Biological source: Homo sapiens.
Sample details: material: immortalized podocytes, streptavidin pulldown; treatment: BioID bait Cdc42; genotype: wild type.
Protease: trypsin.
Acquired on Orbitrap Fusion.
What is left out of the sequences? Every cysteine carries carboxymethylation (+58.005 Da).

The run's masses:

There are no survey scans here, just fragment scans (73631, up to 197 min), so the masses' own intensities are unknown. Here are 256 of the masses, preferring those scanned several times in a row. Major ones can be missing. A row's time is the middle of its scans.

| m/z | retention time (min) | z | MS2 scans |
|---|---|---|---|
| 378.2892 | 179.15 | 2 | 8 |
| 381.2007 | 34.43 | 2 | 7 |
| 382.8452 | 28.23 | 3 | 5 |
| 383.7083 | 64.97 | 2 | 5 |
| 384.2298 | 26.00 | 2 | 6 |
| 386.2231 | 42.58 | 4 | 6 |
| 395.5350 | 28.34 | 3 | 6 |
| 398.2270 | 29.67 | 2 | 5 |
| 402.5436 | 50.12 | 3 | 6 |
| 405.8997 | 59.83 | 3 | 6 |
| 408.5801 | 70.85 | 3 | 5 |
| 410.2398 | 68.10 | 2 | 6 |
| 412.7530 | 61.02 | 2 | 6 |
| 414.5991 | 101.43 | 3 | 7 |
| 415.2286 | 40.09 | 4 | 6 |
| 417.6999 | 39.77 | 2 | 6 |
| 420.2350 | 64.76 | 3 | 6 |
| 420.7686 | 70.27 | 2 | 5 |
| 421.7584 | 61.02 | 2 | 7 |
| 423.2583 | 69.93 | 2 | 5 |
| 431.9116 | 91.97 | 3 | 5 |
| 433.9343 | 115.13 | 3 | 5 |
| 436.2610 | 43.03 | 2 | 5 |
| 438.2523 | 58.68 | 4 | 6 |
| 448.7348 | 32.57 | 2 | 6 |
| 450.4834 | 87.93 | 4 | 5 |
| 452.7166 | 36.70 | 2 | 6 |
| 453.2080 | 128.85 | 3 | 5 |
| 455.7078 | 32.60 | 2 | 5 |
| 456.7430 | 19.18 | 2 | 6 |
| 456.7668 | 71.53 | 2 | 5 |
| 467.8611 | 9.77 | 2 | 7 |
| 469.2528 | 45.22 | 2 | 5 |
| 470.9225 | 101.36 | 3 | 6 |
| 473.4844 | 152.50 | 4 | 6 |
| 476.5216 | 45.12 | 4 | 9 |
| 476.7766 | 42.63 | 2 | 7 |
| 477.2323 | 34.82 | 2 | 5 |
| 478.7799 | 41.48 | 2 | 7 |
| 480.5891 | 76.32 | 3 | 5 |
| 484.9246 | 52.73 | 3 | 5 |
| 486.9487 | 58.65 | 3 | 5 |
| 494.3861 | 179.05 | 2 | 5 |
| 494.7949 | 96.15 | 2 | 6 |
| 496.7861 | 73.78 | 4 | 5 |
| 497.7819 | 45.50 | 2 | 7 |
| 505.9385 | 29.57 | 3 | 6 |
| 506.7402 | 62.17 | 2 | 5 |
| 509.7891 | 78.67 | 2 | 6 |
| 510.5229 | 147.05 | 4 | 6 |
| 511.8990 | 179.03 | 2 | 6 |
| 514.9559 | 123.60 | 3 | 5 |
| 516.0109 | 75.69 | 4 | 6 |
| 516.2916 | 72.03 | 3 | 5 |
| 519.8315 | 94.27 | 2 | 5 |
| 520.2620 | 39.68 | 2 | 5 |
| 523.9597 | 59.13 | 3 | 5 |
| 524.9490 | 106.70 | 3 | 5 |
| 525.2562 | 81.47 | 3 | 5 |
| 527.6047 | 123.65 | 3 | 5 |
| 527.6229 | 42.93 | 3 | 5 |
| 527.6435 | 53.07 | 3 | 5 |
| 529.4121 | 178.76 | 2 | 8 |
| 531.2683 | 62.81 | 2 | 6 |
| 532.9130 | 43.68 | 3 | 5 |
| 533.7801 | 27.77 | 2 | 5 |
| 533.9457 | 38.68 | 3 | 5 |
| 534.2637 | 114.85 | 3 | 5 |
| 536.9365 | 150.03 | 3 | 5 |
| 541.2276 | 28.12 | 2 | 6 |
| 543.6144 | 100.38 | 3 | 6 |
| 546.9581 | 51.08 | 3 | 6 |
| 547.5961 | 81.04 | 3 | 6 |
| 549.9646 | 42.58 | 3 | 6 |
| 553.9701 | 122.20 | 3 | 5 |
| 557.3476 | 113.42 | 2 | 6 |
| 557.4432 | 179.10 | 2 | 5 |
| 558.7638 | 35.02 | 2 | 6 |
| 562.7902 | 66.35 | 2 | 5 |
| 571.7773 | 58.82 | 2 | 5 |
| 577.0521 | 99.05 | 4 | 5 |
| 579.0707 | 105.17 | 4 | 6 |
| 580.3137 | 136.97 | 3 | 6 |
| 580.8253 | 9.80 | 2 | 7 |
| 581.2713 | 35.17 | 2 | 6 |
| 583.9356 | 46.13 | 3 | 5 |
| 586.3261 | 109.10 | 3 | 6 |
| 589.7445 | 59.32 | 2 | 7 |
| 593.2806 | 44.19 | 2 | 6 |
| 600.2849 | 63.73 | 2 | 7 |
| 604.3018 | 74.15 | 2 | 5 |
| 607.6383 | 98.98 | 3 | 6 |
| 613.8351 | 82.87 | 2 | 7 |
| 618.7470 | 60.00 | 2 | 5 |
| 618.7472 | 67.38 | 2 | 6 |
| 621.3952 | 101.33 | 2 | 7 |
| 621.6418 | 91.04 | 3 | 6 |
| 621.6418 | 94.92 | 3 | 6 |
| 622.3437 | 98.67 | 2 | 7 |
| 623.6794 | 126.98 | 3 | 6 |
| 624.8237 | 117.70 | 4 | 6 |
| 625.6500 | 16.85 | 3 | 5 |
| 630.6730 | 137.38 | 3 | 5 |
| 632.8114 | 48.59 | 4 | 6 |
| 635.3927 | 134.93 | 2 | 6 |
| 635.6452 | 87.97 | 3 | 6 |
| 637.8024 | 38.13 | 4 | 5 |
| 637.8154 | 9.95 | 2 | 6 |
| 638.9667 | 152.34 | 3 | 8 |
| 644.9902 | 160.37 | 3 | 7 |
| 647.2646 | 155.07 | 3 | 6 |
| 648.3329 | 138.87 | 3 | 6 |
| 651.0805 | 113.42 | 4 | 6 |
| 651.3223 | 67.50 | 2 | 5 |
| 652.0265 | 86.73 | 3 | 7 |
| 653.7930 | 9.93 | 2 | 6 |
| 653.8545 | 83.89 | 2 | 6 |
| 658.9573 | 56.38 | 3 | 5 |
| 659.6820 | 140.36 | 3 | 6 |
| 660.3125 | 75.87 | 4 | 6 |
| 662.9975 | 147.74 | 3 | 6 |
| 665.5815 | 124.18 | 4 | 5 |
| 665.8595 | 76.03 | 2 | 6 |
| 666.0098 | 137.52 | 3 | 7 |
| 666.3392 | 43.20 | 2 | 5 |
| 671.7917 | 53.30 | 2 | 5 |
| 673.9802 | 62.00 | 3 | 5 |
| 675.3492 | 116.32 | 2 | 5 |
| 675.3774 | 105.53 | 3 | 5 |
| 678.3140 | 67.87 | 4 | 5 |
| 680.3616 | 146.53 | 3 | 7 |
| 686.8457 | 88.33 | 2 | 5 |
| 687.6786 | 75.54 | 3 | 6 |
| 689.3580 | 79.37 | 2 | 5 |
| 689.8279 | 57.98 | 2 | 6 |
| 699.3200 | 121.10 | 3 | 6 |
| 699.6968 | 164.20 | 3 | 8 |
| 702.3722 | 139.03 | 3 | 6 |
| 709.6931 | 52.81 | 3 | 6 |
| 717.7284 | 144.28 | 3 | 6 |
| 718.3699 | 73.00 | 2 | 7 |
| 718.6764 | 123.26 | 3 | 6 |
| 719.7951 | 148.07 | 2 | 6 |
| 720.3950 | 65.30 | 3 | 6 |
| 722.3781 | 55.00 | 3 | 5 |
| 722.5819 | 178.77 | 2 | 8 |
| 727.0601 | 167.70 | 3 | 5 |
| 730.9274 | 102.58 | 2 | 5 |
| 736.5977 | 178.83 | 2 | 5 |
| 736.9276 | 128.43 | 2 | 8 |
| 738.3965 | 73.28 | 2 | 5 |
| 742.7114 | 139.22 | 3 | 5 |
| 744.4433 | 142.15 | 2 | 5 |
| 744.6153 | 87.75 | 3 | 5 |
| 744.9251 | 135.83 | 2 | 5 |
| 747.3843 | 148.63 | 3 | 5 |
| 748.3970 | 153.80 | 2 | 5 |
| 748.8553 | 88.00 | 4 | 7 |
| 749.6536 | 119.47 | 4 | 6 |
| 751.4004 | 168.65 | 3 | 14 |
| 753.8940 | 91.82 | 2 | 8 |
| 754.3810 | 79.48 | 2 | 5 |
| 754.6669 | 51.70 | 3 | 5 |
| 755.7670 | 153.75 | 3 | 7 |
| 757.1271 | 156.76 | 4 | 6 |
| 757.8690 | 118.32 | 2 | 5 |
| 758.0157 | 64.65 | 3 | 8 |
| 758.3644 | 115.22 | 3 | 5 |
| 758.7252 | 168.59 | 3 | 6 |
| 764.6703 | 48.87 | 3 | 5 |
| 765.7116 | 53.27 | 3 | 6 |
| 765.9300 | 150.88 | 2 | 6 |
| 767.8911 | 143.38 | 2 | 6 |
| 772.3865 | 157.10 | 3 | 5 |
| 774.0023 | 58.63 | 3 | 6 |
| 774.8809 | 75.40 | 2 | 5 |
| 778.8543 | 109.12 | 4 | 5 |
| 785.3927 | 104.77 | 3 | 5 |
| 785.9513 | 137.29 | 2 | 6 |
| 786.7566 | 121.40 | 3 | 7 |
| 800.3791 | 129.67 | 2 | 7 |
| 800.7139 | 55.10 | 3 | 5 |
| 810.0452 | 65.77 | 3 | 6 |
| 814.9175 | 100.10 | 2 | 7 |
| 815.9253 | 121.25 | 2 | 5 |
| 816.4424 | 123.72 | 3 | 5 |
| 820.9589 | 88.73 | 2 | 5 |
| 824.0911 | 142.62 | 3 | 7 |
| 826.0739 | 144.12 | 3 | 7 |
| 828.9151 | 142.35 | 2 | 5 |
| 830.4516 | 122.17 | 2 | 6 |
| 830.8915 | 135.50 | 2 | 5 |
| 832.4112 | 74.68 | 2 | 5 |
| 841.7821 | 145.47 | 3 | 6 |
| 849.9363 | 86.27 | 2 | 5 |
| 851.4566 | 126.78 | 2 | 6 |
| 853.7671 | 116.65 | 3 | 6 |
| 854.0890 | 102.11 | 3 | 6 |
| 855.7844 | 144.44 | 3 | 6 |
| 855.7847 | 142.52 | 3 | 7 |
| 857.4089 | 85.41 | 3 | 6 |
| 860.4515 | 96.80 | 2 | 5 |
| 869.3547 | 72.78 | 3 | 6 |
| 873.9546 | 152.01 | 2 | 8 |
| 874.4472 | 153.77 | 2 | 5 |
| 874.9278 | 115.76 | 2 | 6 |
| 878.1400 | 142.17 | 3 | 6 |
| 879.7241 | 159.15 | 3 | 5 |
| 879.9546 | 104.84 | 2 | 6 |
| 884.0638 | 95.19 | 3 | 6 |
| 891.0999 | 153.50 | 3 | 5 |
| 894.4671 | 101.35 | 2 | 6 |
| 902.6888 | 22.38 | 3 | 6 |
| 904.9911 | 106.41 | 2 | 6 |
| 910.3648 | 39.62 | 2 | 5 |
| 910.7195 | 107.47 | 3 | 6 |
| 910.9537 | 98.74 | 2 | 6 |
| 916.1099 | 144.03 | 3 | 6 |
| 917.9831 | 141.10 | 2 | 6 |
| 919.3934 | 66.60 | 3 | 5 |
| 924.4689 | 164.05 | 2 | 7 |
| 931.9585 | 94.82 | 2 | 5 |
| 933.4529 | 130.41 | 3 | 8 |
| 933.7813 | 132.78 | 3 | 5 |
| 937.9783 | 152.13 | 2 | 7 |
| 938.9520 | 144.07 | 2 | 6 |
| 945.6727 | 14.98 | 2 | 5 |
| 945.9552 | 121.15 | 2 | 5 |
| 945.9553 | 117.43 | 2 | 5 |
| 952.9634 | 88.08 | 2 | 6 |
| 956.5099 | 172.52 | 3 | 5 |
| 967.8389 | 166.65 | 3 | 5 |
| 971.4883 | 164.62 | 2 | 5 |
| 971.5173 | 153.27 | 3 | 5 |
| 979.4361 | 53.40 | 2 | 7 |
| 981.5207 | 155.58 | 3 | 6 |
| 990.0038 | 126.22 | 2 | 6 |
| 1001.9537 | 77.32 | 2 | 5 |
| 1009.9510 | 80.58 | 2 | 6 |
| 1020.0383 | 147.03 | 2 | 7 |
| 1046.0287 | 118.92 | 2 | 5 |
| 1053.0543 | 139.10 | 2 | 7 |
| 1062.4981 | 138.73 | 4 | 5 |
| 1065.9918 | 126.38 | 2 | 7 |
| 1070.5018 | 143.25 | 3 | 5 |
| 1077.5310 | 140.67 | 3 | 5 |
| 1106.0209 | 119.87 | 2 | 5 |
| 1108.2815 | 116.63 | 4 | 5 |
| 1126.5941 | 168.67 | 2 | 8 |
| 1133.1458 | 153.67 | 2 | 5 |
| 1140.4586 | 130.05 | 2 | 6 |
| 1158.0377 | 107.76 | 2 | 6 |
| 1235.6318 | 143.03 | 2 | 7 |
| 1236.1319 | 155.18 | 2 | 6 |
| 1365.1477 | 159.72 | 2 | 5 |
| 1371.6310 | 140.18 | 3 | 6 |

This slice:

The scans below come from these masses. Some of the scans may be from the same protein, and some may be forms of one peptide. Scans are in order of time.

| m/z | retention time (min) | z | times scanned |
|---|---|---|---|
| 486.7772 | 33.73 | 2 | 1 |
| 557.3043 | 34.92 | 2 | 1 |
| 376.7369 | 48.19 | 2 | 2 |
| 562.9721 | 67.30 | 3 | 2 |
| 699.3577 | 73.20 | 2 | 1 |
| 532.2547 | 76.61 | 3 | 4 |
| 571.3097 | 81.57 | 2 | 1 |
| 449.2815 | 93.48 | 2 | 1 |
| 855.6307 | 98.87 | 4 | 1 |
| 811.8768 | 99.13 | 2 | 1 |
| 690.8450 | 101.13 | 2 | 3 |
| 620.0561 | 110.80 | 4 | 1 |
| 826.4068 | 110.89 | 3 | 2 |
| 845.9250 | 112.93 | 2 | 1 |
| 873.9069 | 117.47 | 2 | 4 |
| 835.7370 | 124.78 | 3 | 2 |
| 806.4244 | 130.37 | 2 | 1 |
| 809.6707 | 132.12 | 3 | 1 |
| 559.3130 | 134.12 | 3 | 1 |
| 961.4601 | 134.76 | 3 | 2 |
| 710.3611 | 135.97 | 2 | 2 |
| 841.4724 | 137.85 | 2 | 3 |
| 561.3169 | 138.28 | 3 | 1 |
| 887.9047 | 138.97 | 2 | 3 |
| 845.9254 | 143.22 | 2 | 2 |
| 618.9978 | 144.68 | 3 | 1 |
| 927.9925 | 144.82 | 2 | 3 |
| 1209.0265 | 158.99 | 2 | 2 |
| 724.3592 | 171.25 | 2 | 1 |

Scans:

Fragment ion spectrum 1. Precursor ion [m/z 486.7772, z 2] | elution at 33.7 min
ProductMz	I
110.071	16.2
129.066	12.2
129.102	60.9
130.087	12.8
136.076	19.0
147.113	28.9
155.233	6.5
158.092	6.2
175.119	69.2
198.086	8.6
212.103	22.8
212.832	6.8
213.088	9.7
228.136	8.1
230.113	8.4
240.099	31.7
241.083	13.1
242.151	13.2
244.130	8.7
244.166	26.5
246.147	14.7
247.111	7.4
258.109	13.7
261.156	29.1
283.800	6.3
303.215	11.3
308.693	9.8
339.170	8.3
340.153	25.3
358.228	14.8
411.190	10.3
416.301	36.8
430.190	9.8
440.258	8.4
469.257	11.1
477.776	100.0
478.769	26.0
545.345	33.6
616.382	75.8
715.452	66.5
Best match: QEVAELKR, probability 99%
Peak labels: 175.119: y_1 +R, 303.215: y_2 +K, 416.301: y_3 +L, 545.345: y_4 +E, 616.382: y_5 +A, 308.693: y_5++, 715.452: y_6 +V, 358.228: y_6++, 258.109: b_2 +QE, 158.092: y_1-NH3, 240.099: b_2-H2O, 241.083: b_2-NH3, 339.170: b_3-H2O, 340.153: b_3-NH3, 411.190: b_4-NH3, 230.113: a_2, 477.776: prec-H2O++

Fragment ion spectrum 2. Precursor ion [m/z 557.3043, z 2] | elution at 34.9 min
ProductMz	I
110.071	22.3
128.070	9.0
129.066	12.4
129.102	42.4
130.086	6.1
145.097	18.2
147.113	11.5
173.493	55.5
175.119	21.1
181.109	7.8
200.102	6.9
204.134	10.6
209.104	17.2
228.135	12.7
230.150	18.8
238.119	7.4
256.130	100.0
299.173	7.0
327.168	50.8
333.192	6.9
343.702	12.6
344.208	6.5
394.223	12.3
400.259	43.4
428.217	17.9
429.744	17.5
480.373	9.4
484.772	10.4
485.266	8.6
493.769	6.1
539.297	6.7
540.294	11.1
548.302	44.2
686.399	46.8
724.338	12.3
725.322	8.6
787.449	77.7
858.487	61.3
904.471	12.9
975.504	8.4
Best match: [Formyl]-VQATKPQASR, probability 90%
Peak labels: 175.119: y_1 +R, 333.192: y_3 +AS, 686.399: y_6 +KPQ, 343.702: y_6++, 787.449: y_7 +T, 394.223: y_7++, 858.487: y_8 +A, 429.744: y_8++, 493.769: y_9++ +Q, 128.070: b_1 +[Formyl]-V, 256.130: b_2 +Q, 327.168: b_3 +A, 428.217: b_4 +T, 540.294: y_5-H2O, 484.772: y_9-H2O++, 485.266: y_9-NH3++, 238.119: b_2-H2O, 228.135: a_2, 299.173: a_3, 548.302: prec-H2O++, 200.102: int QA, 230.150: int TK

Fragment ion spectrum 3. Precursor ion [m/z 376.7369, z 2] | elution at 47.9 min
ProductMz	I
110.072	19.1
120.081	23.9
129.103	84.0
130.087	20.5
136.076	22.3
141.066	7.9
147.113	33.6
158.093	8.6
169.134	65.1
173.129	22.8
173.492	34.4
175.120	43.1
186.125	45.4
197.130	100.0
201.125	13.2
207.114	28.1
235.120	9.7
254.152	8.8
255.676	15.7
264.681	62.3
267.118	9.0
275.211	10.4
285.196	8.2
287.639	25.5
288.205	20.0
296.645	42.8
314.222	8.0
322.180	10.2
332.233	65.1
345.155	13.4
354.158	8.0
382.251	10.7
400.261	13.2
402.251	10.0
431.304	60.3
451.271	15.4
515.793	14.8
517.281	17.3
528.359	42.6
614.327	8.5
Best match: [Gln->pyro-Glu]-QLPVGKK, probability 99%
Peak labels: 147.113: y_1 +K, 275.211: y_2 +K, 332.233: y_3 +G, 431.304: y_4 +V, 528.359: y_5 +P, 264.681: y_5++, 322.180: b_3 +[Gln->pyro-Glu]-QLP, 129.103: y_1-H2O, 130.087: y_1-NH3, 314.222: y_3-H2O, 207.114: b_2-H2O, 197.130: a_2, 186.125: int GK, 254.152: int PVG, 285.196: int VGK, 382.251: int PVGK

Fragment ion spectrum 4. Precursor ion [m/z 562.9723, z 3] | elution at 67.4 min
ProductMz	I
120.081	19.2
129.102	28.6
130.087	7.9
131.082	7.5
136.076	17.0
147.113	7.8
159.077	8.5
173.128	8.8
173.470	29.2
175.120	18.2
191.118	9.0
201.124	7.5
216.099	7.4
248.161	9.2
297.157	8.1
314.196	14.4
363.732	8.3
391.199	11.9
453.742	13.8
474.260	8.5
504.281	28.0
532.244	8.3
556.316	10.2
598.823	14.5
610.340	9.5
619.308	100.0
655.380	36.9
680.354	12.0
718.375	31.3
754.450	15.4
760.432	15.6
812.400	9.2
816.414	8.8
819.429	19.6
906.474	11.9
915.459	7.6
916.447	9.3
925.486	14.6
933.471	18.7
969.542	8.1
Best match: none found

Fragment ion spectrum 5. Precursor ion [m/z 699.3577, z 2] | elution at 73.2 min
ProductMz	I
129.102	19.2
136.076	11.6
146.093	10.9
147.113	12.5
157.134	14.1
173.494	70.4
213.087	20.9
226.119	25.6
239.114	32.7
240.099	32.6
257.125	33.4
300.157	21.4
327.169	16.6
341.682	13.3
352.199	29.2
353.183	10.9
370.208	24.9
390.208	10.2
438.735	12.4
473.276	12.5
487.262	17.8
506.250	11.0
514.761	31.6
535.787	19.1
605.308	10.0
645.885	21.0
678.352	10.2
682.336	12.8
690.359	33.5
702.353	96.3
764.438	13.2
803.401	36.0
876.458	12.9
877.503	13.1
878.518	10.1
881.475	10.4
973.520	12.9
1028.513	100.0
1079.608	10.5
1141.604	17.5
Best match: QQLPQTPPSCLK, probability 99%
Peak labels: 147.113: y_1 +K, 702.353: y_6, 803.401: y_7 +T, 1028.513: y_9 +PQ, 514.761: y_9++, 1141.604: y_10 +L, 257.125: b_2 +QQ, 370.208: b_3 +L, 129.102: y_1-H2O, 506.250: y_9-NH3++, 239.114: b_2-H2O, 240.099: b_2-NH3, 352.199: b_3-H2O, 353.183: b_3-NH3, 678.352: b_6-H2O, 690.359: prec-H2O++, 226.119: int PQ, 327.169: int PQT

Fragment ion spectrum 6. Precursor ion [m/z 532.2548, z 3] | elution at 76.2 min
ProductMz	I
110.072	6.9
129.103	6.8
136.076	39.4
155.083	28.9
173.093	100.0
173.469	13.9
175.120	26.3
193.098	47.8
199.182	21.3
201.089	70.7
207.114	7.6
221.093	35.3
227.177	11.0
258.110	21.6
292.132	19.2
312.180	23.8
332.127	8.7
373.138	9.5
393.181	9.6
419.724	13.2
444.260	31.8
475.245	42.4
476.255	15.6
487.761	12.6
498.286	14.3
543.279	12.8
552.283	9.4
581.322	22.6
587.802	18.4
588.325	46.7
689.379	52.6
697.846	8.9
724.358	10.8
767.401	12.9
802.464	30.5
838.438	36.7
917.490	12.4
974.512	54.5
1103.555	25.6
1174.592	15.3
Best match: AEGYAEGDLTLYHR, probability 99%
Peak labels: 175.120: y_1 +R, 312.180: y_2 +H, 475.245: y_3 +Y, 588.325: y_4 +L, 689.379: y_5 +T, 802.464: y_6 +L, 917.490: y_7 +D, 974.512: y_8 +G, 487.761: y_8++, 1103.555: y_9 +E, 552.283: y_9++, 1174.592: y_10 +A, 587.802: y_10++, 697.846: y_12++ +GY, 201.089: b_2 +AE, 258.110: b_3 +G, 543.279: y_9-H2O++, 173.093: a_2, 193.098: int GY-CO, 221.093: int GY, 292.132: int GYA, 373.138: int AEGD, 110.072: immonium H, 136.076: immonium Y

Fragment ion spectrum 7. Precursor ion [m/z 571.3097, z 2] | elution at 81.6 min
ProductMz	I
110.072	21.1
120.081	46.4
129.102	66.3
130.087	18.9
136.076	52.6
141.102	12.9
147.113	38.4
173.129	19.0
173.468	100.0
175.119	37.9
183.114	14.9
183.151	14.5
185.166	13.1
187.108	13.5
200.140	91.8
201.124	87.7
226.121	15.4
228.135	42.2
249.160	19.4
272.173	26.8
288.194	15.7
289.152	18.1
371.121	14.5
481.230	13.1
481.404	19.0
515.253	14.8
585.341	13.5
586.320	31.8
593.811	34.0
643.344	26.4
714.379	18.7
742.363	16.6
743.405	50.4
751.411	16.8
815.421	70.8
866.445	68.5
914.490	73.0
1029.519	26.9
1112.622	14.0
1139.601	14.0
Best match: NIVTQWQPR, probability 99%
Peak labels: 175.119: y_1 +R, 272.173: y_2 +P, 586.320: y_4 +WQ, 714.379: y_5 +Q, 815.421: y_6 +T, 914.490: y_7 +V, 228.135: b_2 +NI, 200.140: a_2

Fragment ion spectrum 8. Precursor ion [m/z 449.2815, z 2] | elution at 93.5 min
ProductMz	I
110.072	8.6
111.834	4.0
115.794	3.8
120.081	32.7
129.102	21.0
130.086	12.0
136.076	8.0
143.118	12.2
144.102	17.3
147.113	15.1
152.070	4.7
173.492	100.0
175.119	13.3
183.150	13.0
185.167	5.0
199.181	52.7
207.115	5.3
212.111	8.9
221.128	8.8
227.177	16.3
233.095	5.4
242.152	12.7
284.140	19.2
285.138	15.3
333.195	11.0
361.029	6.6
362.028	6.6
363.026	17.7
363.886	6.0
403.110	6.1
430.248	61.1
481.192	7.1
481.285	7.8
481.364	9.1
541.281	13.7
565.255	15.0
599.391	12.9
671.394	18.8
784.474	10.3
Best match: LILQPWK, probability 85%
Peak labels: 147.113: y_1 +K, 333.195: y_2 +W, 430.248: y_3 +P, 671.394: y_5 +LQ, 784.474: y_6 +I, 227.177: b_2 +LI, 129.102: y_1-H2O, 130.086: y_1-NH3, 541.281: y_4-NH3, 199.181: a_2

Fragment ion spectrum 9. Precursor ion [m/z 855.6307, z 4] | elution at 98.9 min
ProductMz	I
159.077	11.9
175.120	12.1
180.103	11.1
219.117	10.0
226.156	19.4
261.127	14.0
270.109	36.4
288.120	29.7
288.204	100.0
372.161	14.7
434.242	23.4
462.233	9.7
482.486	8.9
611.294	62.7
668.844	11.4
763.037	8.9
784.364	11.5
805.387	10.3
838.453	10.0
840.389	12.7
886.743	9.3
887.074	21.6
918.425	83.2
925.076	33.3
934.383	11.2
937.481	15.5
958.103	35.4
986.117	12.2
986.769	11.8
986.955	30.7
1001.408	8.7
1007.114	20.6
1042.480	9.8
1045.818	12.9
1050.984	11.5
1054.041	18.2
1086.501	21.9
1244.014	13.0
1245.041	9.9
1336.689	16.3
Best match: ASEIM[Oxidation]VDDEELAQHPATTEDIRVCCQDIR, probability 99%
Peak labels: 175.120: y_1 +R, 288.204: y_2 +I, 611.294: y_9++, 918.425: y_15++, 986.955: y_16++ +H, 1050.984: y_17++ +Q, 1086.501: y_18++ +A, 805.387: y_20+++ +EL, 886.743: y_22+++ +DE, 925.076: y_23+++ +D, 958.103: y_24+++ +V, 1007.114: y_25+++ +M[Oxidation], 159.077: b_2 +AS, 288.120: b_3 +E, 1042.480: b_19++, 934.383: y_7-H2O, 270.109: b_3-H2O, 261.127: int IM[Oxidation], 887.074: y_22+++ iso1

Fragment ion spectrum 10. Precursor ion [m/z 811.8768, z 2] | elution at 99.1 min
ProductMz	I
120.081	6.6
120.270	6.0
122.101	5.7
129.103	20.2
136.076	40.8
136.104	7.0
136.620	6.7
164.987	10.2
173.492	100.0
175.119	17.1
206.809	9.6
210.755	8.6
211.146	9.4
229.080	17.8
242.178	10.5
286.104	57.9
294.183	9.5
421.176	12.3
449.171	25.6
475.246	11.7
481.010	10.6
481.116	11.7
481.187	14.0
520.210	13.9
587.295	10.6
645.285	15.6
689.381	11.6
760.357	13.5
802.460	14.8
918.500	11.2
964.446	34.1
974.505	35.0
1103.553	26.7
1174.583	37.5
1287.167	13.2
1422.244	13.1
Relative to scan 6, this peptide measures about 28.00 Da heavier. Shared peaks include that scan's y_1, y_3, y_5, y_6, y_8, y_9 and y_10. Shifted by that mass: scan 6's b_2 to 229.080, b_3 to 286.104.
Best match: [Formyl]-AEGYAEGDLTLYHR, probability 90%
Peak labels: 175.119: y_1 +R, 475.246: y_3 +YH, 689.381: y_5 +TL, 802.460: y_6 +L, 974.505: y_8 +GD, 1103.553: y_9 +E, 1174.583: y_10 +A, 229.080: b_2 +[Formyl]-AE, 286.104: b_3 +G, 449.171: b_4 +Y, 520.210: b_5 +A, 421.176: a_4, 136.076: immonium Y

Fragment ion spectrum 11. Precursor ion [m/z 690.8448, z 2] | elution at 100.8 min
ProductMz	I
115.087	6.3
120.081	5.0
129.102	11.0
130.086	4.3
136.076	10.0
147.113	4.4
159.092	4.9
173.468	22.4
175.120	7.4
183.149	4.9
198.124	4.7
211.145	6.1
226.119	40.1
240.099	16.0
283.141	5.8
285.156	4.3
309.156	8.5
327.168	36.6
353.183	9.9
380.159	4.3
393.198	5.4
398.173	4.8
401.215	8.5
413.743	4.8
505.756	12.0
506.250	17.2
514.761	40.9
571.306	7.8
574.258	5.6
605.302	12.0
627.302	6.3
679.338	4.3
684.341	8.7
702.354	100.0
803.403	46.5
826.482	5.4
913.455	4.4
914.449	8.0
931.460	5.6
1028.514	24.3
Against scan 5, the neutral mass is about 17.03 Da lighter. Shared peaks include that scan's y_1, y_6, y_7, y_9 and y_9++. Shifted by that mass: that scan's b_2 to 240.099, b_3 to 353.183.
Best match: [Gln->pyro-Glu]-QQLPQTPPSCLK, probability 99%
Peak labels: 147.113: y_1 +K, 605.302: y_5, 702.354: y_6 +P, 803.403: y_7 +T, 931.460: y_8 +Q, 1028.514: y_9 +P, 514.761: y_9++, 571.306: y_10++ +L, 240.099: b_2 +[Gln->pyro-Glu]-QQ, 353.183: b_3 +L, 679.338: b_6 +PQT, 129.102: y_1-H2O, 130.086: y_1-NH3, 684.341: y_6-H2O, 393.198: y_7-H2O++, 913.455: y_8-H2O, 505.756: y_9-H2O++, 506.250: y_9-NH3++, 183.149: int LP-CO, 198.124: int PQ-CO, 211.145: int LP, 226.119: int PQ, 309.156: int PQT-H2O, 327.168: int PQT

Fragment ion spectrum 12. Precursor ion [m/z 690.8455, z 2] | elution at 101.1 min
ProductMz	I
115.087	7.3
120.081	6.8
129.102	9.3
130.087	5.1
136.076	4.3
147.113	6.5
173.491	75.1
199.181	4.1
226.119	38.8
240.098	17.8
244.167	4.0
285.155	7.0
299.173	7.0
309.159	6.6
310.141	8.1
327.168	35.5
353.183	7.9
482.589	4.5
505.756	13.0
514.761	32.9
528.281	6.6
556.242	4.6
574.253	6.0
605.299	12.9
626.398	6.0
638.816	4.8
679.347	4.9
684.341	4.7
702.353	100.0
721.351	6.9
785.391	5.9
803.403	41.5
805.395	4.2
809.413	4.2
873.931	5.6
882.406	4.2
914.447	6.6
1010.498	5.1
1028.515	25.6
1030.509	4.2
Same precursor as scan 11 and at about the same time. Recurring here: that scan's b_3, b_6, y_1, y_5, y_6, y_7, y_9 and y_9++.
Best match: [Gln->pyro-Glu]-QQLPQTPPSCLK, probability 99%
Peak labels: 147.113: y_1 +K, 605.299: y_5, 702.353: y_6 +P, 803.403: y_7 +T, 1028.515: y_9 +PQ, 514.761: y_9++, 240.098: b_2 +[Gln->pyro-Glu]-QQ, 353.183: b_3 +L, 679.347: b_6 +PQT, 129.102: y_1-H2O, 130.087: y_1-NH3, 684.341: y_6-H2O, 785.391: y_7-H2O, 1010.498: y_9-H2O, 505.756: y_9-H2O++, 226.119: int PQ, 309.159: int PQT-H2O, 327.168: int PQT

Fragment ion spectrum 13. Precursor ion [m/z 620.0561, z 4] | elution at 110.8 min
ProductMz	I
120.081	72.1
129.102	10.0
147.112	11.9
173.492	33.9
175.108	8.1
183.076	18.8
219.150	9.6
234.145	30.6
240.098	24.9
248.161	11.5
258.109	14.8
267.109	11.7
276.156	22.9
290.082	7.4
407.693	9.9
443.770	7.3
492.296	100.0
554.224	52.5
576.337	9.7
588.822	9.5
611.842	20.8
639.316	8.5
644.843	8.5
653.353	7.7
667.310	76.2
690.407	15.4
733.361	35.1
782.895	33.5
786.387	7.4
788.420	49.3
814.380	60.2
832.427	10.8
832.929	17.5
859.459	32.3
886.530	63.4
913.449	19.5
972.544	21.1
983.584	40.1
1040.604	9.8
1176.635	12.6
Best match: HESAEIFVVCQGFLAPDKVDSK, probability 99%
Peak labels: 147.112: y_1 +K, 234.145: y_2 +S, 576.337: y_5 +KVD, 788.420: y_7 +PD, 859.459: y_8 +A, 972.544: y_9 +L, 1176.635: y_11 +GF, 588.822: y_11++, 733.361: y_13++ +CQ, 782.895: y_14++ +V, 832.427: y_15++ +V, 267.109: b_2 +HE, 554.224: b_5 +SAE, 667.310: b_6 +I, 814.380: b_7 +F, 407.693: b_7++, 913.449: b_8 +V, 129.102: y_1-H2O, 639.316: a_6, 786.387: a_7, 290.082: int CQ, 120.081: immonium F, 832.929: y_15++ iso1

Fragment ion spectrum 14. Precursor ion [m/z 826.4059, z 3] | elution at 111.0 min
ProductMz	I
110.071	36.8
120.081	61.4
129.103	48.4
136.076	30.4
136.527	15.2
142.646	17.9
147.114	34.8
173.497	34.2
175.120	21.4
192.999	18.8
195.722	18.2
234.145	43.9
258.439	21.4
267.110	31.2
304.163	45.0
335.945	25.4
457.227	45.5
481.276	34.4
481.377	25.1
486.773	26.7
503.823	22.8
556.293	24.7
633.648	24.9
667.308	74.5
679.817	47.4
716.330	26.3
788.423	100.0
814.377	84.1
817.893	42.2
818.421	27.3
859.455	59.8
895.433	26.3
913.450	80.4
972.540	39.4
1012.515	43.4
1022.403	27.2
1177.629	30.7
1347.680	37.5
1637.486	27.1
The same neutral mass as scan 13, in a different charge state and at about the same time. Recurring here: scan 13's b_6, b_7, b_8, y_1, y_2, y_7, y_8 and y_9.
Best match: HESAEIFVVCQGFLAPDKVDSK, probability 99%
Peak labels: 147.114: y_1 +K, 234.145: y_2 +S, 788.423: y_7, 859.455: y_8 +A, 972.540: y_9 +L, 486.773: y_9++, 267.110: b_2 +HE, 667.308: b_6, 814.377: b_7 +F, 913.450: b_8 +V, 457.227: b_8++, 1012.515: b_9 +V, 129.103: y_1-H2O, 895.433: b_8-H2O, 110.071: immonium H, 120.081: immonium F

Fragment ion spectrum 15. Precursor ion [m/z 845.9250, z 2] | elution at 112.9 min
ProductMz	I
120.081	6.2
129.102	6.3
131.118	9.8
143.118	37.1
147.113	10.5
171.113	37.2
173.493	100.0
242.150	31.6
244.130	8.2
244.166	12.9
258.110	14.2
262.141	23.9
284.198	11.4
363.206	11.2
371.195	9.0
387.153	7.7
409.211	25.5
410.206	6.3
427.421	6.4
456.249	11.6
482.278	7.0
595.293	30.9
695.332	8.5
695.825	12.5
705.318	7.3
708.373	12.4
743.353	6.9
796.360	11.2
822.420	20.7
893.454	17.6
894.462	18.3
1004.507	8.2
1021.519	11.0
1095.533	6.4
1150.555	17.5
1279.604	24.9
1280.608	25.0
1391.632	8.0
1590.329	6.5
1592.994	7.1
Best match: AVLQEEQANLWFS[Formyl]K, probability 90%
Peak labels: 147.113: y_1 +K, 262.141: y_2 +S[Formyl], 409.211: y_3 +F, 595.293: y_4 +W, 708.373: y_5 +L, 822.420: y_6 +N, 893.454: y_7 +A, 1021.519: y_8 +Q, 1150.555: y_9 +E, 1279.604: y_10 +E, 171.113: b_2 +AV, 284.198: b_3 +L, 129.102: y_1-H2O, 244.130: y_2-H2O, 695.332: y_11-H2O++, 695.825: y_11-NH3++, 143.118: a_2, 242.150: int LQ, 258.110: int QE, 371.195: int LQE, 387.153: int QEE, 120.081: immonium F, 894.462: y_7 iso1, 1280.608: y_10 iso1

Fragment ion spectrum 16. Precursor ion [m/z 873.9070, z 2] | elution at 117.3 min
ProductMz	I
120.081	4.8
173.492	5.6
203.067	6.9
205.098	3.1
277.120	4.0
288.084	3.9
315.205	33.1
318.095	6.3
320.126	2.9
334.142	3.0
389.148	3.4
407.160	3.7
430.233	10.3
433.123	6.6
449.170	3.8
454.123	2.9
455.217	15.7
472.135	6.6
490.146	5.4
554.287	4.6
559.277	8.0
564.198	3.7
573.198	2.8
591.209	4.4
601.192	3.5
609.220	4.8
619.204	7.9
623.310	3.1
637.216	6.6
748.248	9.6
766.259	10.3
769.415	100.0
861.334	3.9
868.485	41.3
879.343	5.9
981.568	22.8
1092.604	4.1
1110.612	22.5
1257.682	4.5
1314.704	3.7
Best match: SDDDGFEIVPIEDPAK, probability 99%
Peak labels: 315.205: y_3 +PAK, 430.233: y_4 +D, 559.277: y_5 +E, 769.415: y_7 +PI, 868.485: y_8 +V, 981.568: y_9 +I, 1110.612: y_10 +E, 1257.682: y_11 +F, 1314.704: y_12 +G, 203.067: b_2 +SD, 318.095: b_3 +D, 433.123: b_4 +D, 490.146: b_5 +G, 637.216: b_6 +F, 766.259: b_7 +E, 879.343: b_8 +I, 1092.604: y_10-H2O, 472.135: b_5-H2O, 619.204: b_6-H2O, 748.248: b_7-H2O, 861.334: b_8-H2O, 609.220: a_6, 205.098: int GF, 277.120: int FE, 288.084: int DDG, 320.126: int DGF, 334.142: int GFE, 449.170: int DGFE, 455.217: int PIED, 623.310: int PIEDPA, 120.081: immonium F

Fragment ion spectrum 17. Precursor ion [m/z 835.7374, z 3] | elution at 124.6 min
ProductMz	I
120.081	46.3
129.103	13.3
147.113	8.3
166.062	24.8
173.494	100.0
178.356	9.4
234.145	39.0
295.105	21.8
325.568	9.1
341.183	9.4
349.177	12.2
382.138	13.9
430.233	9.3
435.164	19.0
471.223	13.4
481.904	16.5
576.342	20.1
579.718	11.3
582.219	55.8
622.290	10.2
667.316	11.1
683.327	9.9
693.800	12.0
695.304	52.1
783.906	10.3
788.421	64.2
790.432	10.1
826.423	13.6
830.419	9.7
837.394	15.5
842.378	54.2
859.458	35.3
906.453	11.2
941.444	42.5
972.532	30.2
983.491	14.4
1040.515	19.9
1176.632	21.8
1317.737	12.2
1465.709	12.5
Relative to scan 14, this peptide measures about 27.99 Da heavier. The peaks in common include scan 14's y_1, y_2, y_7, y_8 and y_9. Shifted by that mass, divided by the ion's charge: that scan's b_2 to 295.105, b_6 to 695.304, b_7 to 842.378, b_8 to 941.444, b_8++ to 471.223.
Best match: [Formyl]-HESAEIFVVCQGFLAPDKVDSK, probability 85%
Peak labels: 147.113: y_1 +K, 234.145: y_2 +S, 349.177: y_3 +D, 576.342: y_5 +KV, 788.421: y_7 +PD, 859.458: y_8 +A, 430.233: y_8++, 972.532: y_9 +L, 1176.632: y_11 +GF, 1465.709: y_13 +CQ, 166.062: b_1 +[Formyl]-H, 295.105: b_2 +E, 382.138: b_3 +S, 582.219: b_5 +AE, 695.304: b_6 +I, 842.378: b_7 +F, 941.444: b_8 +V, 471.223: b_8++, 1040.515: b_9 +V, 693.800: b_12++ +CQG, 129.103: y_1-H2O, 435.164: b_4-H2O, 341.183: int PDK, 120.081: immonium F

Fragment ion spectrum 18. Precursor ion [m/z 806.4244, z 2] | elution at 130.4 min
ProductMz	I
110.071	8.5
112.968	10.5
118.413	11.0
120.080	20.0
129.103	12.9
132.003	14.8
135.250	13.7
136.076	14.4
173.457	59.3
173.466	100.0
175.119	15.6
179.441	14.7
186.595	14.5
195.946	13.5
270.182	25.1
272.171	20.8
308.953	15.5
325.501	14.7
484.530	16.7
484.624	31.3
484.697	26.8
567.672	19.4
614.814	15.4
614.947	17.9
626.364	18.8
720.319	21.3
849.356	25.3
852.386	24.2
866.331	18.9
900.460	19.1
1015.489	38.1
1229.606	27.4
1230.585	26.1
Best match: VGILDVDLCGPSIPR, probability 99%
Peak labels: 175.119: y_1 +R, 272.171: y_2 +P, 626.364: y_6, 900.460: y_8 +LC, 1015.489: y_9 +D, 270.182: b_3 +VGI, 129.103: a_2

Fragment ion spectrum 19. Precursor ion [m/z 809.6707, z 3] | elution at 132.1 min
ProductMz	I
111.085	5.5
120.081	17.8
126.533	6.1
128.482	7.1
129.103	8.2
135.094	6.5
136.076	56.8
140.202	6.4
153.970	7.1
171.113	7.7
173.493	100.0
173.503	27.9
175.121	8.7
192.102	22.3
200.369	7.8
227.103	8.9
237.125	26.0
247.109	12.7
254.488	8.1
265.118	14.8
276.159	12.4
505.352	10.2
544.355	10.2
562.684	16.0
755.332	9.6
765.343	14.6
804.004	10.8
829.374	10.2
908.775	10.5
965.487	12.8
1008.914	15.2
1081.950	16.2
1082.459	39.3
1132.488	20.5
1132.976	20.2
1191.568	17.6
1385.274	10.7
Best match: YTFNEDEGELPEWFVQEEK, carrying a potassium ion in place of a proton (+37.956 Da) at an undetermined site, probability 40%
Peak labels: 276.159: y_2 +EK, 965.487: y_7, 1132.488: y_8 +E[Cation:K], 829.374: y_13++, 755.332: y_18+++, 265.118: b_2 +YT, 129.103: y_1-H2O, 247.109: b_2-H2O, 237.125: a_2, 804.004: prec-NH3+++, 120.081: immonium F, 136.076: immonium Y

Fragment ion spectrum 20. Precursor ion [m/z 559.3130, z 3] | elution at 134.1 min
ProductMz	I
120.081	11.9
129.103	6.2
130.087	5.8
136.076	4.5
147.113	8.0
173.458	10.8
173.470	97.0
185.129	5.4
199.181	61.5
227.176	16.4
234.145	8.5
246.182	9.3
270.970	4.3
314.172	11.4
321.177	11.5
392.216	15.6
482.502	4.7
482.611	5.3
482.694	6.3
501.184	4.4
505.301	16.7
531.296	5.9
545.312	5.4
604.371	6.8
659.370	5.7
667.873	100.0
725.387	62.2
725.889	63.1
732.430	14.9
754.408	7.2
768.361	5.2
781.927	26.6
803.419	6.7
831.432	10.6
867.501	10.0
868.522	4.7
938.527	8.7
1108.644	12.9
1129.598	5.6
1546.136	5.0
Best match: no confident match

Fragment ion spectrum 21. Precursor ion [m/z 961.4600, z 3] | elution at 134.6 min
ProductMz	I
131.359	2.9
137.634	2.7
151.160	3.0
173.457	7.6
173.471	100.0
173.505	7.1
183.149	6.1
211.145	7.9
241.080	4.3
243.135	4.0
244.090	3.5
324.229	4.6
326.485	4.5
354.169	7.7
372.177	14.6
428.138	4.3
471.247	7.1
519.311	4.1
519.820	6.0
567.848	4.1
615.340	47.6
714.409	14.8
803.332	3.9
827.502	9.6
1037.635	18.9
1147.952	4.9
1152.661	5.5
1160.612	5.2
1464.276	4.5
Best match: [Formyl]-LTEVQDDKEEEEEENPLLVPLEEK, probability 35%
Peak labels: 615.340: y_5, 714.409: y_6 +V, 827.502: y_7 +L, 1037.635: y_9 +PL, 519.311: y_9++, 243.135: b_2 +[Formyl]-LT, 372.177: b_3 +E, 471.247: b_4 +V, 354.169: b_3-H2O, 324.229: int PLL

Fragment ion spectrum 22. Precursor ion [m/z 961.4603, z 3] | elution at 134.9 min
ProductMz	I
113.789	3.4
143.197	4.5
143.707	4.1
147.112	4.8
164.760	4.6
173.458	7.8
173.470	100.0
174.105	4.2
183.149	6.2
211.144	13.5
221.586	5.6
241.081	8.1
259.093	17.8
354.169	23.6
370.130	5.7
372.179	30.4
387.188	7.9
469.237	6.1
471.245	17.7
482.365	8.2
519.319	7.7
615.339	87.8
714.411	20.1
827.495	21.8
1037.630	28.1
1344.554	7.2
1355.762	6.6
Best match: [Formyl]-LTEVQDDKEEEEEENPLLVPLEEK, probability 40%
Peak labels: 147.112: y_1 +K, 615.339: y_5, 714.411: y_6 +V, 827.495: y_7 +L, 1037.630: y_9 +PL, 519.319: y_9++, 372.179: b_3 +[Formyl]-LTE, 471.245: b_4 +V, 387.188: y_3-H2O, 354.169: b_3-H2O, 183.149: int PL-CO, 211.144: int PL, 259.093: int EE

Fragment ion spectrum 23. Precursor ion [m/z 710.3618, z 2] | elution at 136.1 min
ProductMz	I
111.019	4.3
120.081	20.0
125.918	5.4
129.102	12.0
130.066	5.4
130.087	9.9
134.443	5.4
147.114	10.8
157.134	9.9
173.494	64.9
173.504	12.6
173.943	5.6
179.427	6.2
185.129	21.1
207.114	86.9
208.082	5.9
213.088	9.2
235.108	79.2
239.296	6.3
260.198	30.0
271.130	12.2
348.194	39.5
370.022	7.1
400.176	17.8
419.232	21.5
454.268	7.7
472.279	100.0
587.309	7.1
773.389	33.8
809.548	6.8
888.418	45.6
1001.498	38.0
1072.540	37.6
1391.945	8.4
Best match: SFLALDWDPDLK, probability 99%
Peak labels: 147.114: y_1 +K, 260.198: y_2 +L, 472.279: y_4 +PD, 587.309: y_5 +D, 773.389: y_6 +W, 888.418: y_7 +D, 1001.498: y_8 +L, 1072.540: y_9 +A, 235.108: b_2 +SF, 348.194: b_3 +L, 419.232: b_4 +A, 129.102: y_1-H2O, 130.087: y_1-NH3, 454.268: y_4-H2O, 207.114: a_2, 157.134: int LA-CO, 185.129: int LA, 213.088: int DP, 120.081: immonium F

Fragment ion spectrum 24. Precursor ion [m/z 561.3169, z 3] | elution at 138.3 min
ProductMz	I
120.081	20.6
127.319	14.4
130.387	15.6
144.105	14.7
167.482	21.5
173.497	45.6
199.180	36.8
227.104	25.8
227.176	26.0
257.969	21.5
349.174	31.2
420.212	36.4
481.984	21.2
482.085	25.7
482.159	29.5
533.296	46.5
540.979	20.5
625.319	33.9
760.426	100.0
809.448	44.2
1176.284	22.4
Best match: ILDPEGLALGAVIAS[Formyl]SK, probability 20%; ILDPEGLALGAVIASS[Formyl]K, probability 20%
These differ only in where the modification sits.
Peak labels under the best match: 349.174: y_3 +S[Formyl]SK, 420.212: y_4 +A, 533.296: y_5 +I, 760.426: y_8 +GAV, 227.176: b_2 +IL, 625.319: b_6, 809.448: b_8 +LA, 199.180: a_2, 227.104: int PE

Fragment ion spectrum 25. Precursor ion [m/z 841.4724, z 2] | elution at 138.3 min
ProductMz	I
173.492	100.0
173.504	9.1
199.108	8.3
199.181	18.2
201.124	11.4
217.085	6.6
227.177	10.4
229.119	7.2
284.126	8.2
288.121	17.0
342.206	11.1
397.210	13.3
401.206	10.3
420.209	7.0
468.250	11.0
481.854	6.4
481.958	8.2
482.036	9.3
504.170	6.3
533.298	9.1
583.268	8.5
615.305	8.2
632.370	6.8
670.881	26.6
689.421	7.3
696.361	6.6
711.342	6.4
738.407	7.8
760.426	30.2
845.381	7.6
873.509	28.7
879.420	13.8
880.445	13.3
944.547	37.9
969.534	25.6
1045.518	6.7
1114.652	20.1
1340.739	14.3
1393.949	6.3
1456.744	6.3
Best match: ILDPEGLALGAVIAS[Formyl]SK, probability 45%; ILDPEGLALGAVIASS[Formyl]K, probability 45%
These differ only in where the modification sits.
Peak labels under the best match: 420.209: y_4, 533.298: y_5 +I, 632.370: y_6 +V, 760.426: y_8 +GA, 873.509: y_9 +L, 944.547: y_10 +A, 1114.652: y_12 +GL, 1340.739: y_14 +PE, 670.881: y_14++, 227.177: b_2 +IL, 342.206: b_3 +D, 738.407: b_7, 199.181: a_2, 284.126: int PEG, 397.210: int PEGL, 468.250: int PEGLA

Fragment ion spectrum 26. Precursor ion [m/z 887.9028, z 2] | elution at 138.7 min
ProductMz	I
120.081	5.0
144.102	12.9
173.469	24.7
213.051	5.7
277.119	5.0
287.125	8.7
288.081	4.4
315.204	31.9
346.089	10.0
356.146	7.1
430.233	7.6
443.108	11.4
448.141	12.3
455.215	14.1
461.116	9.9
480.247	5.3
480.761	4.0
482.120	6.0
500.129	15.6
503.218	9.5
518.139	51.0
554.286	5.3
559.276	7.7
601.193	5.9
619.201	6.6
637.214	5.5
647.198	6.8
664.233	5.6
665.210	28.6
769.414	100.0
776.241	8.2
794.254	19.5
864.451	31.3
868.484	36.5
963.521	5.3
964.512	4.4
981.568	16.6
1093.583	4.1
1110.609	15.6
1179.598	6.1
Compared with scan 16, the neutral mass is about 27.99 Da heavier. Recurring here: scan 16's y_3, y_4, y_5, y_7, y_8, y_9 and y_10. Moved by the same mass: that scan's b_3 to 346.089, b_4 to 461.116, b_5 to 518.139, b_6 to 665.210, b_7 to 794.254.
Best match: [Formyl]-SDDDGFEIVPIEDPAK, probability 90%
Peak labels: 315.204: y_3 +PAK, 430.233: y_4 +D, 559.276: y_5 +E, 769.414: y_7 +PI, 868.484: y_8 +V, 981.568: y_9 +I, 1110.609: y_10 +E, 346.089: b_3 +[Formyl]-SDD, 461.116: b_4 +D, 518.139: b_5 +G, 665.210: b_6 +F, 794.254: b_7 +E, 1093.583: y_10-NH3, 213.051: b_2-H2O, 443.108: b_4-H2O, 500.129: b_5-H2O, 647.198: b_6-H2O, 776.241: b_7-H2O, 637.214: a_6, 277.119: int FE, 455.215: int PIED, 120.081: immonium F

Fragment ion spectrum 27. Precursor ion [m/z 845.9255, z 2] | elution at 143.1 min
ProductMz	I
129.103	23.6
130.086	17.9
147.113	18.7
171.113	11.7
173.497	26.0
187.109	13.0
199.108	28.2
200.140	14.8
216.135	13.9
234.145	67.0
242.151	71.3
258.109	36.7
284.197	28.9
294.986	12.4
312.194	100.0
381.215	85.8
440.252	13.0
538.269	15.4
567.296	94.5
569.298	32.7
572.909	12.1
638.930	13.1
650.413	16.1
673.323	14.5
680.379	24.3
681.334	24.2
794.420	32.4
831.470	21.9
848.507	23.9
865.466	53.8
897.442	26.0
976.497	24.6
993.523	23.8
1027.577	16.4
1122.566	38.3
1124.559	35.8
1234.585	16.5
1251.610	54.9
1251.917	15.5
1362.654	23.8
Best match: [Formyl]-AVLQEEQANLWFSK, probability 85%
Peak labels: 147.113: y_1 +K, 234.145: y_2 +S, 381.215: y_3 +F, 567.296: y_4 +W, 680.379: y_5 +L, 794.420: y_6 +N, 865.466: y_7 +A, 993.523: y_8 +Q, 1122.566: y_9 +E, 1251.610: y_10 +E, 199.108: b_2 +[Formyl]-AV, 312.194: b_3 +L, 440.252: b_4 +Q, 569.298: b_5 +E, 897.442: b_8 +EQA, 1124.559: b_10 +NL, 129.103: y_1-H2O, 130.086: y_1-NH3, 216.135: y_2-H2O, 976.497: y_8-NH3, 1234.585: y_10-NH3, 1362.654: y_11-NH3, 681.334: y_11-H2O++, 171.113: a_2, 284.197: a_3, 242.151: int LQ, 258.109: int QE

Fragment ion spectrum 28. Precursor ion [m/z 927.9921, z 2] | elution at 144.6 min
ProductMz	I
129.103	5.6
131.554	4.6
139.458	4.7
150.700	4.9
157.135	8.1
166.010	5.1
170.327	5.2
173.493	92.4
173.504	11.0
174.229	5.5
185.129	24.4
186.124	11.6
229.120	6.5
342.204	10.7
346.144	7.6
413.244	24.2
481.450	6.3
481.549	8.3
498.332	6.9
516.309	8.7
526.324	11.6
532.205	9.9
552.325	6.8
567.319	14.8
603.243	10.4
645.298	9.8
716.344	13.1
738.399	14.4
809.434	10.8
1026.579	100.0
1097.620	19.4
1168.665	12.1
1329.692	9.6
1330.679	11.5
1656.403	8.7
Best match: ALLDLCAAPGGWLQVAAK, probability 90%
Peak labels: 516.309: y_5, 1026.579: y_10, 1097.620: y_11 +A, 1168.665: y_12 +A, 1329.692: y_13 +C, 185.129: b_2 +AL, 413.244: b_4 +LD, 526.324: b_5 +L, 129.103: y_1-H2O, 157.135: a_2, 498.332: a_5, 342.204: int LLD, 346.144: int LCA

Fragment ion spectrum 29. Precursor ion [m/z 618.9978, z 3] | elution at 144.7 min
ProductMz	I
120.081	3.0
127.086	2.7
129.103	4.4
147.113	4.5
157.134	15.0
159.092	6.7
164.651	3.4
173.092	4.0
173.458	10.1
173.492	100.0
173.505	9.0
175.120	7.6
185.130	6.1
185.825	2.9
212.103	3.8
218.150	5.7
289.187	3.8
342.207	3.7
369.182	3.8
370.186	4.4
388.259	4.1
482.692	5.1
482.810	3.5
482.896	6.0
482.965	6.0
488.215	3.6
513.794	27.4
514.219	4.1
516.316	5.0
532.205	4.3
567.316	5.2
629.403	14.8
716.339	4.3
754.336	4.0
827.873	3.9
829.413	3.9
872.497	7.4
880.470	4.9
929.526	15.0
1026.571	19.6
Same neutral mass as scan 28, at another charge and at about the same time. Shared peaks include that scan's b_2, y_5 and y_10.
Best match: ALLDLCAAPGGWLQVAAK, probability 99%
Peak labels: 147.113: y_1 +K, 218.150: y_2 +A, 289.187: y_3 +A, 388.259: y_4 +V, 516.316: y_5 +Q, 629.403: y_6 +L, 872.497: y_8 +GW, 929.526: y_9 +G, 1026.571: y_10 +P, 513.794: y_10++, 185.130: b_2 +AL, 829.413: b_8, 129.103: y_1-H2O, 157.134: a_2, 212.103: int PGG, 159.092: immonium W

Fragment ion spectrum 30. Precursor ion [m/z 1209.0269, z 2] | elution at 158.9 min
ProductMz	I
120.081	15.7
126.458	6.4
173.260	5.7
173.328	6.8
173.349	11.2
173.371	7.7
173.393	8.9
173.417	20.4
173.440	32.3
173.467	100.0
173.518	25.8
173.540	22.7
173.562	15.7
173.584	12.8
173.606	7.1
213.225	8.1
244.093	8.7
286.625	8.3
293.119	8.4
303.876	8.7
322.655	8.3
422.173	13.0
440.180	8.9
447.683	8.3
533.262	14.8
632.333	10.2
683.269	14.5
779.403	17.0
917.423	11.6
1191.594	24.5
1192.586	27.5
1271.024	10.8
Best match: [Formyl]-YTFNEDEGELPEWFVQEEK, probability 35%
Peak labels: 533.262: y_4, 632.333: y_5 +V, 779.403: y_6 +F, 1191.594: y_9 +PEW, 293.119: b_2 +[Formyl]-YT, 440.180: b_3 +F, 683.269: b_5 +NE, 422.173: b_3-H2O, 120.081: immonium F

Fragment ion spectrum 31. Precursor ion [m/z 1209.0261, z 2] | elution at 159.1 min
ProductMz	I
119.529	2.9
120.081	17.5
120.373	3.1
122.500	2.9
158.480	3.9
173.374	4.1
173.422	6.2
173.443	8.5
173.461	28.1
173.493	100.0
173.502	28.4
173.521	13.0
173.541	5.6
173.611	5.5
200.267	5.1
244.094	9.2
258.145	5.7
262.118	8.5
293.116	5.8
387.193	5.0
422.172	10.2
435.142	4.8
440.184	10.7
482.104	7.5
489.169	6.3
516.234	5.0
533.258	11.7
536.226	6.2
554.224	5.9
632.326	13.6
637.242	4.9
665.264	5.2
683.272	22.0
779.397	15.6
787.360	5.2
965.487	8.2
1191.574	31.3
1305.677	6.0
Best match: [Formyl]-YTFNEDEGELPEWFVQEEK, probability 85%
Peak labels: 533.258: y_4, 632.326: y_5 +V, 779.397: y_6 +F, 965.487: y_7 +W, 1191.574: y_9 +PE, 293.116: b_2 +[Formyl]-YT, 440.184: b_3 +F, 554.224: b_4 +N, 683.272: b_5 +E, 258.145: y_2-H2O, 387.193: y_3-H2O, 516.234: y_4-NH3, 422.172: b_3-H2O, 536.226: b_4-H2O, 665.264: b_5-H2O, 120.081: immonium F

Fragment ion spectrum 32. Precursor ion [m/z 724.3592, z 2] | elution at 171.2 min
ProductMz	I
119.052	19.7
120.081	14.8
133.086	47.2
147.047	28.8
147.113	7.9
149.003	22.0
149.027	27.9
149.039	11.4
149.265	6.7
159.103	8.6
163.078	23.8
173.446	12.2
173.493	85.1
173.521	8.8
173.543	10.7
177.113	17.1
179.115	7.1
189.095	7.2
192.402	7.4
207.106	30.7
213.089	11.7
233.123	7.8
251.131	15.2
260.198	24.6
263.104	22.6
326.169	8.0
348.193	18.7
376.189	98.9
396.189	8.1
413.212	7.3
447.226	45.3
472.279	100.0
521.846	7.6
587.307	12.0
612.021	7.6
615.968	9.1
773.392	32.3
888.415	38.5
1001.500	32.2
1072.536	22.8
Relative to scan 23, this peptide measures about 27.99 Da heavier. Recurring here: that scan's y_1, y_2, y_4, y_5, y_6, y_7, y_8 and y_9. Moved by the same mass: that scan's b_2 to 263.104, b_3 to 376.189, b_4 to 447.226.
Best match: [Formyl]-SFLALDWDPDLK, probability 85%; S[Formyl]FLALDWDPDLK, probability 5%
These differ only in where the modification sits.
Peak labels under the best match: 147.113: y_1 +K, 260.198: y_2 +L, 472.279: y_4 +PD, 587.307: y_5 +D, 773.392: y_6 +W, 888.415: y_7 +D, 1001.500: y_8 +L, 1072.536: y_9 +A, 263.104: b_2 +[Formyl]-SF, 376.189: b_3 +L, 447.226: b_4 +A, 348.193: a_3, 213.089: int DP, 120.081: immonium F

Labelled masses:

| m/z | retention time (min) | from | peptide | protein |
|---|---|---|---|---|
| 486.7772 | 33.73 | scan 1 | QEVAELKR | FTSJ3 |
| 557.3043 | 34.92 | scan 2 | [Formyl]-VQATKPQASR | FTSJ3 |
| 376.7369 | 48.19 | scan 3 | [Gln->pyro-Glu]-QLPVGKK | FTSJ3 |
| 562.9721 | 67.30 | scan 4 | no label | - |
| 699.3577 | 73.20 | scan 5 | QQLPQTPPSCLK | FTSJ3 |
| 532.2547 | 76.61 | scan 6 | AEGYAEGDLTLYHR | FTSJ3 |
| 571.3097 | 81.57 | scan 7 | NIVTQWQPR | TFIP11 |
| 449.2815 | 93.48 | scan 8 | LILQPWK | TFIP11 |
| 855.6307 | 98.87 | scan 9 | ASEIM[Oxidation]VDDEELAQHPATTEDIRVCCQDIR | FTSJ3 |
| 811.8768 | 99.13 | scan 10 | [Formyl]-AEGYAEGDLTLYHR | FTSJ3 |
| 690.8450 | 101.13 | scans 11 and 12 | [Gln->pyro-Glu]-QQLPQTPPSCLK | FTSJ3 |
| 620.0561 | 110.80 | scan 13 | HESAEIFVVCQGFLAPDKVDSK | FTSJ3 |
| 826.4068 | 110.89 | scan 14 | HESAEIFVVCQGFLAPDKVDSK | FTSJ3 |
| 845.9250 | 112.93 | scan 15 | AVLQEEQANLWFS[Formyl]K | FTSJ3 |
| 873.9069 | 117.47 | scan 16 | SDDDGFEIVPIEDPAK | FTSJ3 |
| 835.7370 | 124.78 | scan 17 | [Formyl]-HESAEIFVVCQGFLAPDKVDSK | FTSJ3 |
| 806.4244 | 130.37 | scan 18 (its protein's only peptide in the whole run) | VGILDVDLCGPSIPR | NUBP2 (rests on one peptide) |
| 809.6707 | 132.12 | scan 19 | YTFNEDEGELPEWFVQEEK, carrying a potassium ion in place of a proton (+37.956 Da) at an undetermined site (only a guess) | FTSJ3, if the peptide is right |
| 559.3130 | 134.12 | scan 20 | no label | - |
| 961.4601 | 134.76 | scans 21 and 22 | [Formyl]-LTEVQDDKEEEEEENPLLVPLEEK (only a guess) | FTSJ3, if the peptide is right |
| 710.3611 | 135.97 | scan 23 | SFLALDWDPDLK | USP15 |
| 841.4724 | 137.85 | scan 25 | ILDPEGLALGAVIAS[Formyl]SK (site uncertain) | FTSJ3 |
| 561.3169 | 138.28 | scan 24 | ILDPEGLALGAVIAS[Formyl]SK (only a guess) | FTSJ3, if the peptide is right |
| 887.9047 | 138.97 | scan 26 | [Formyl]-SDDDGFEIVPIEDPAK | FTSJ3 |
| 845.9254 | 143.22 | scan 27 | [Formyl]-AVLQEEQANLWFSK | FTSJ3 |
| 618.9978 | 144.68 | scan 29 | ALLDLCAAPGGWLQVAAK | FTSJ3 |
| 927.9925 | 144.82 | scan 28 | ALLDLCAAPGGWLQVAAK | FTSJ3 |
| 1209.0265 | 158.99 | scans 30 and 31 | [Formyl]-YTFNEDEGELPEWFVQEEK | FTSJ3 |
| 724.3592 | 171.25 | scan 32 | [Formyl]-SFLALDWDPDLK (site uncertain) | USP15 |

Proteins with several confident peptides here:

- Scans 1, 2, 3, 5, 6, 9, 10, 11, 12, 13, 14, 15, 16, 17, 25, 26, 27, 28, 29 and 31: 12 peptides of pre-rRNA 2'-O-ribose RNA methyltransferase FTSJ3 (FTSJ3, Q8IY81). These scans cover residues 47-64, 178-209, 238-251, 270-298, 378-385, 519-532, 568-579, 644-659, 662-678, 692-710 and 716-722 of its 847 residues. Scans 19, 21, 22, 24 and 30 may belong here too.
- Scans 7 and 8: 2 peptides of Tuftelin-interacting protein 11 (TFIP11, Q9UBB9). These scans cover residues 491-499 and 590-596 of its 837 residues.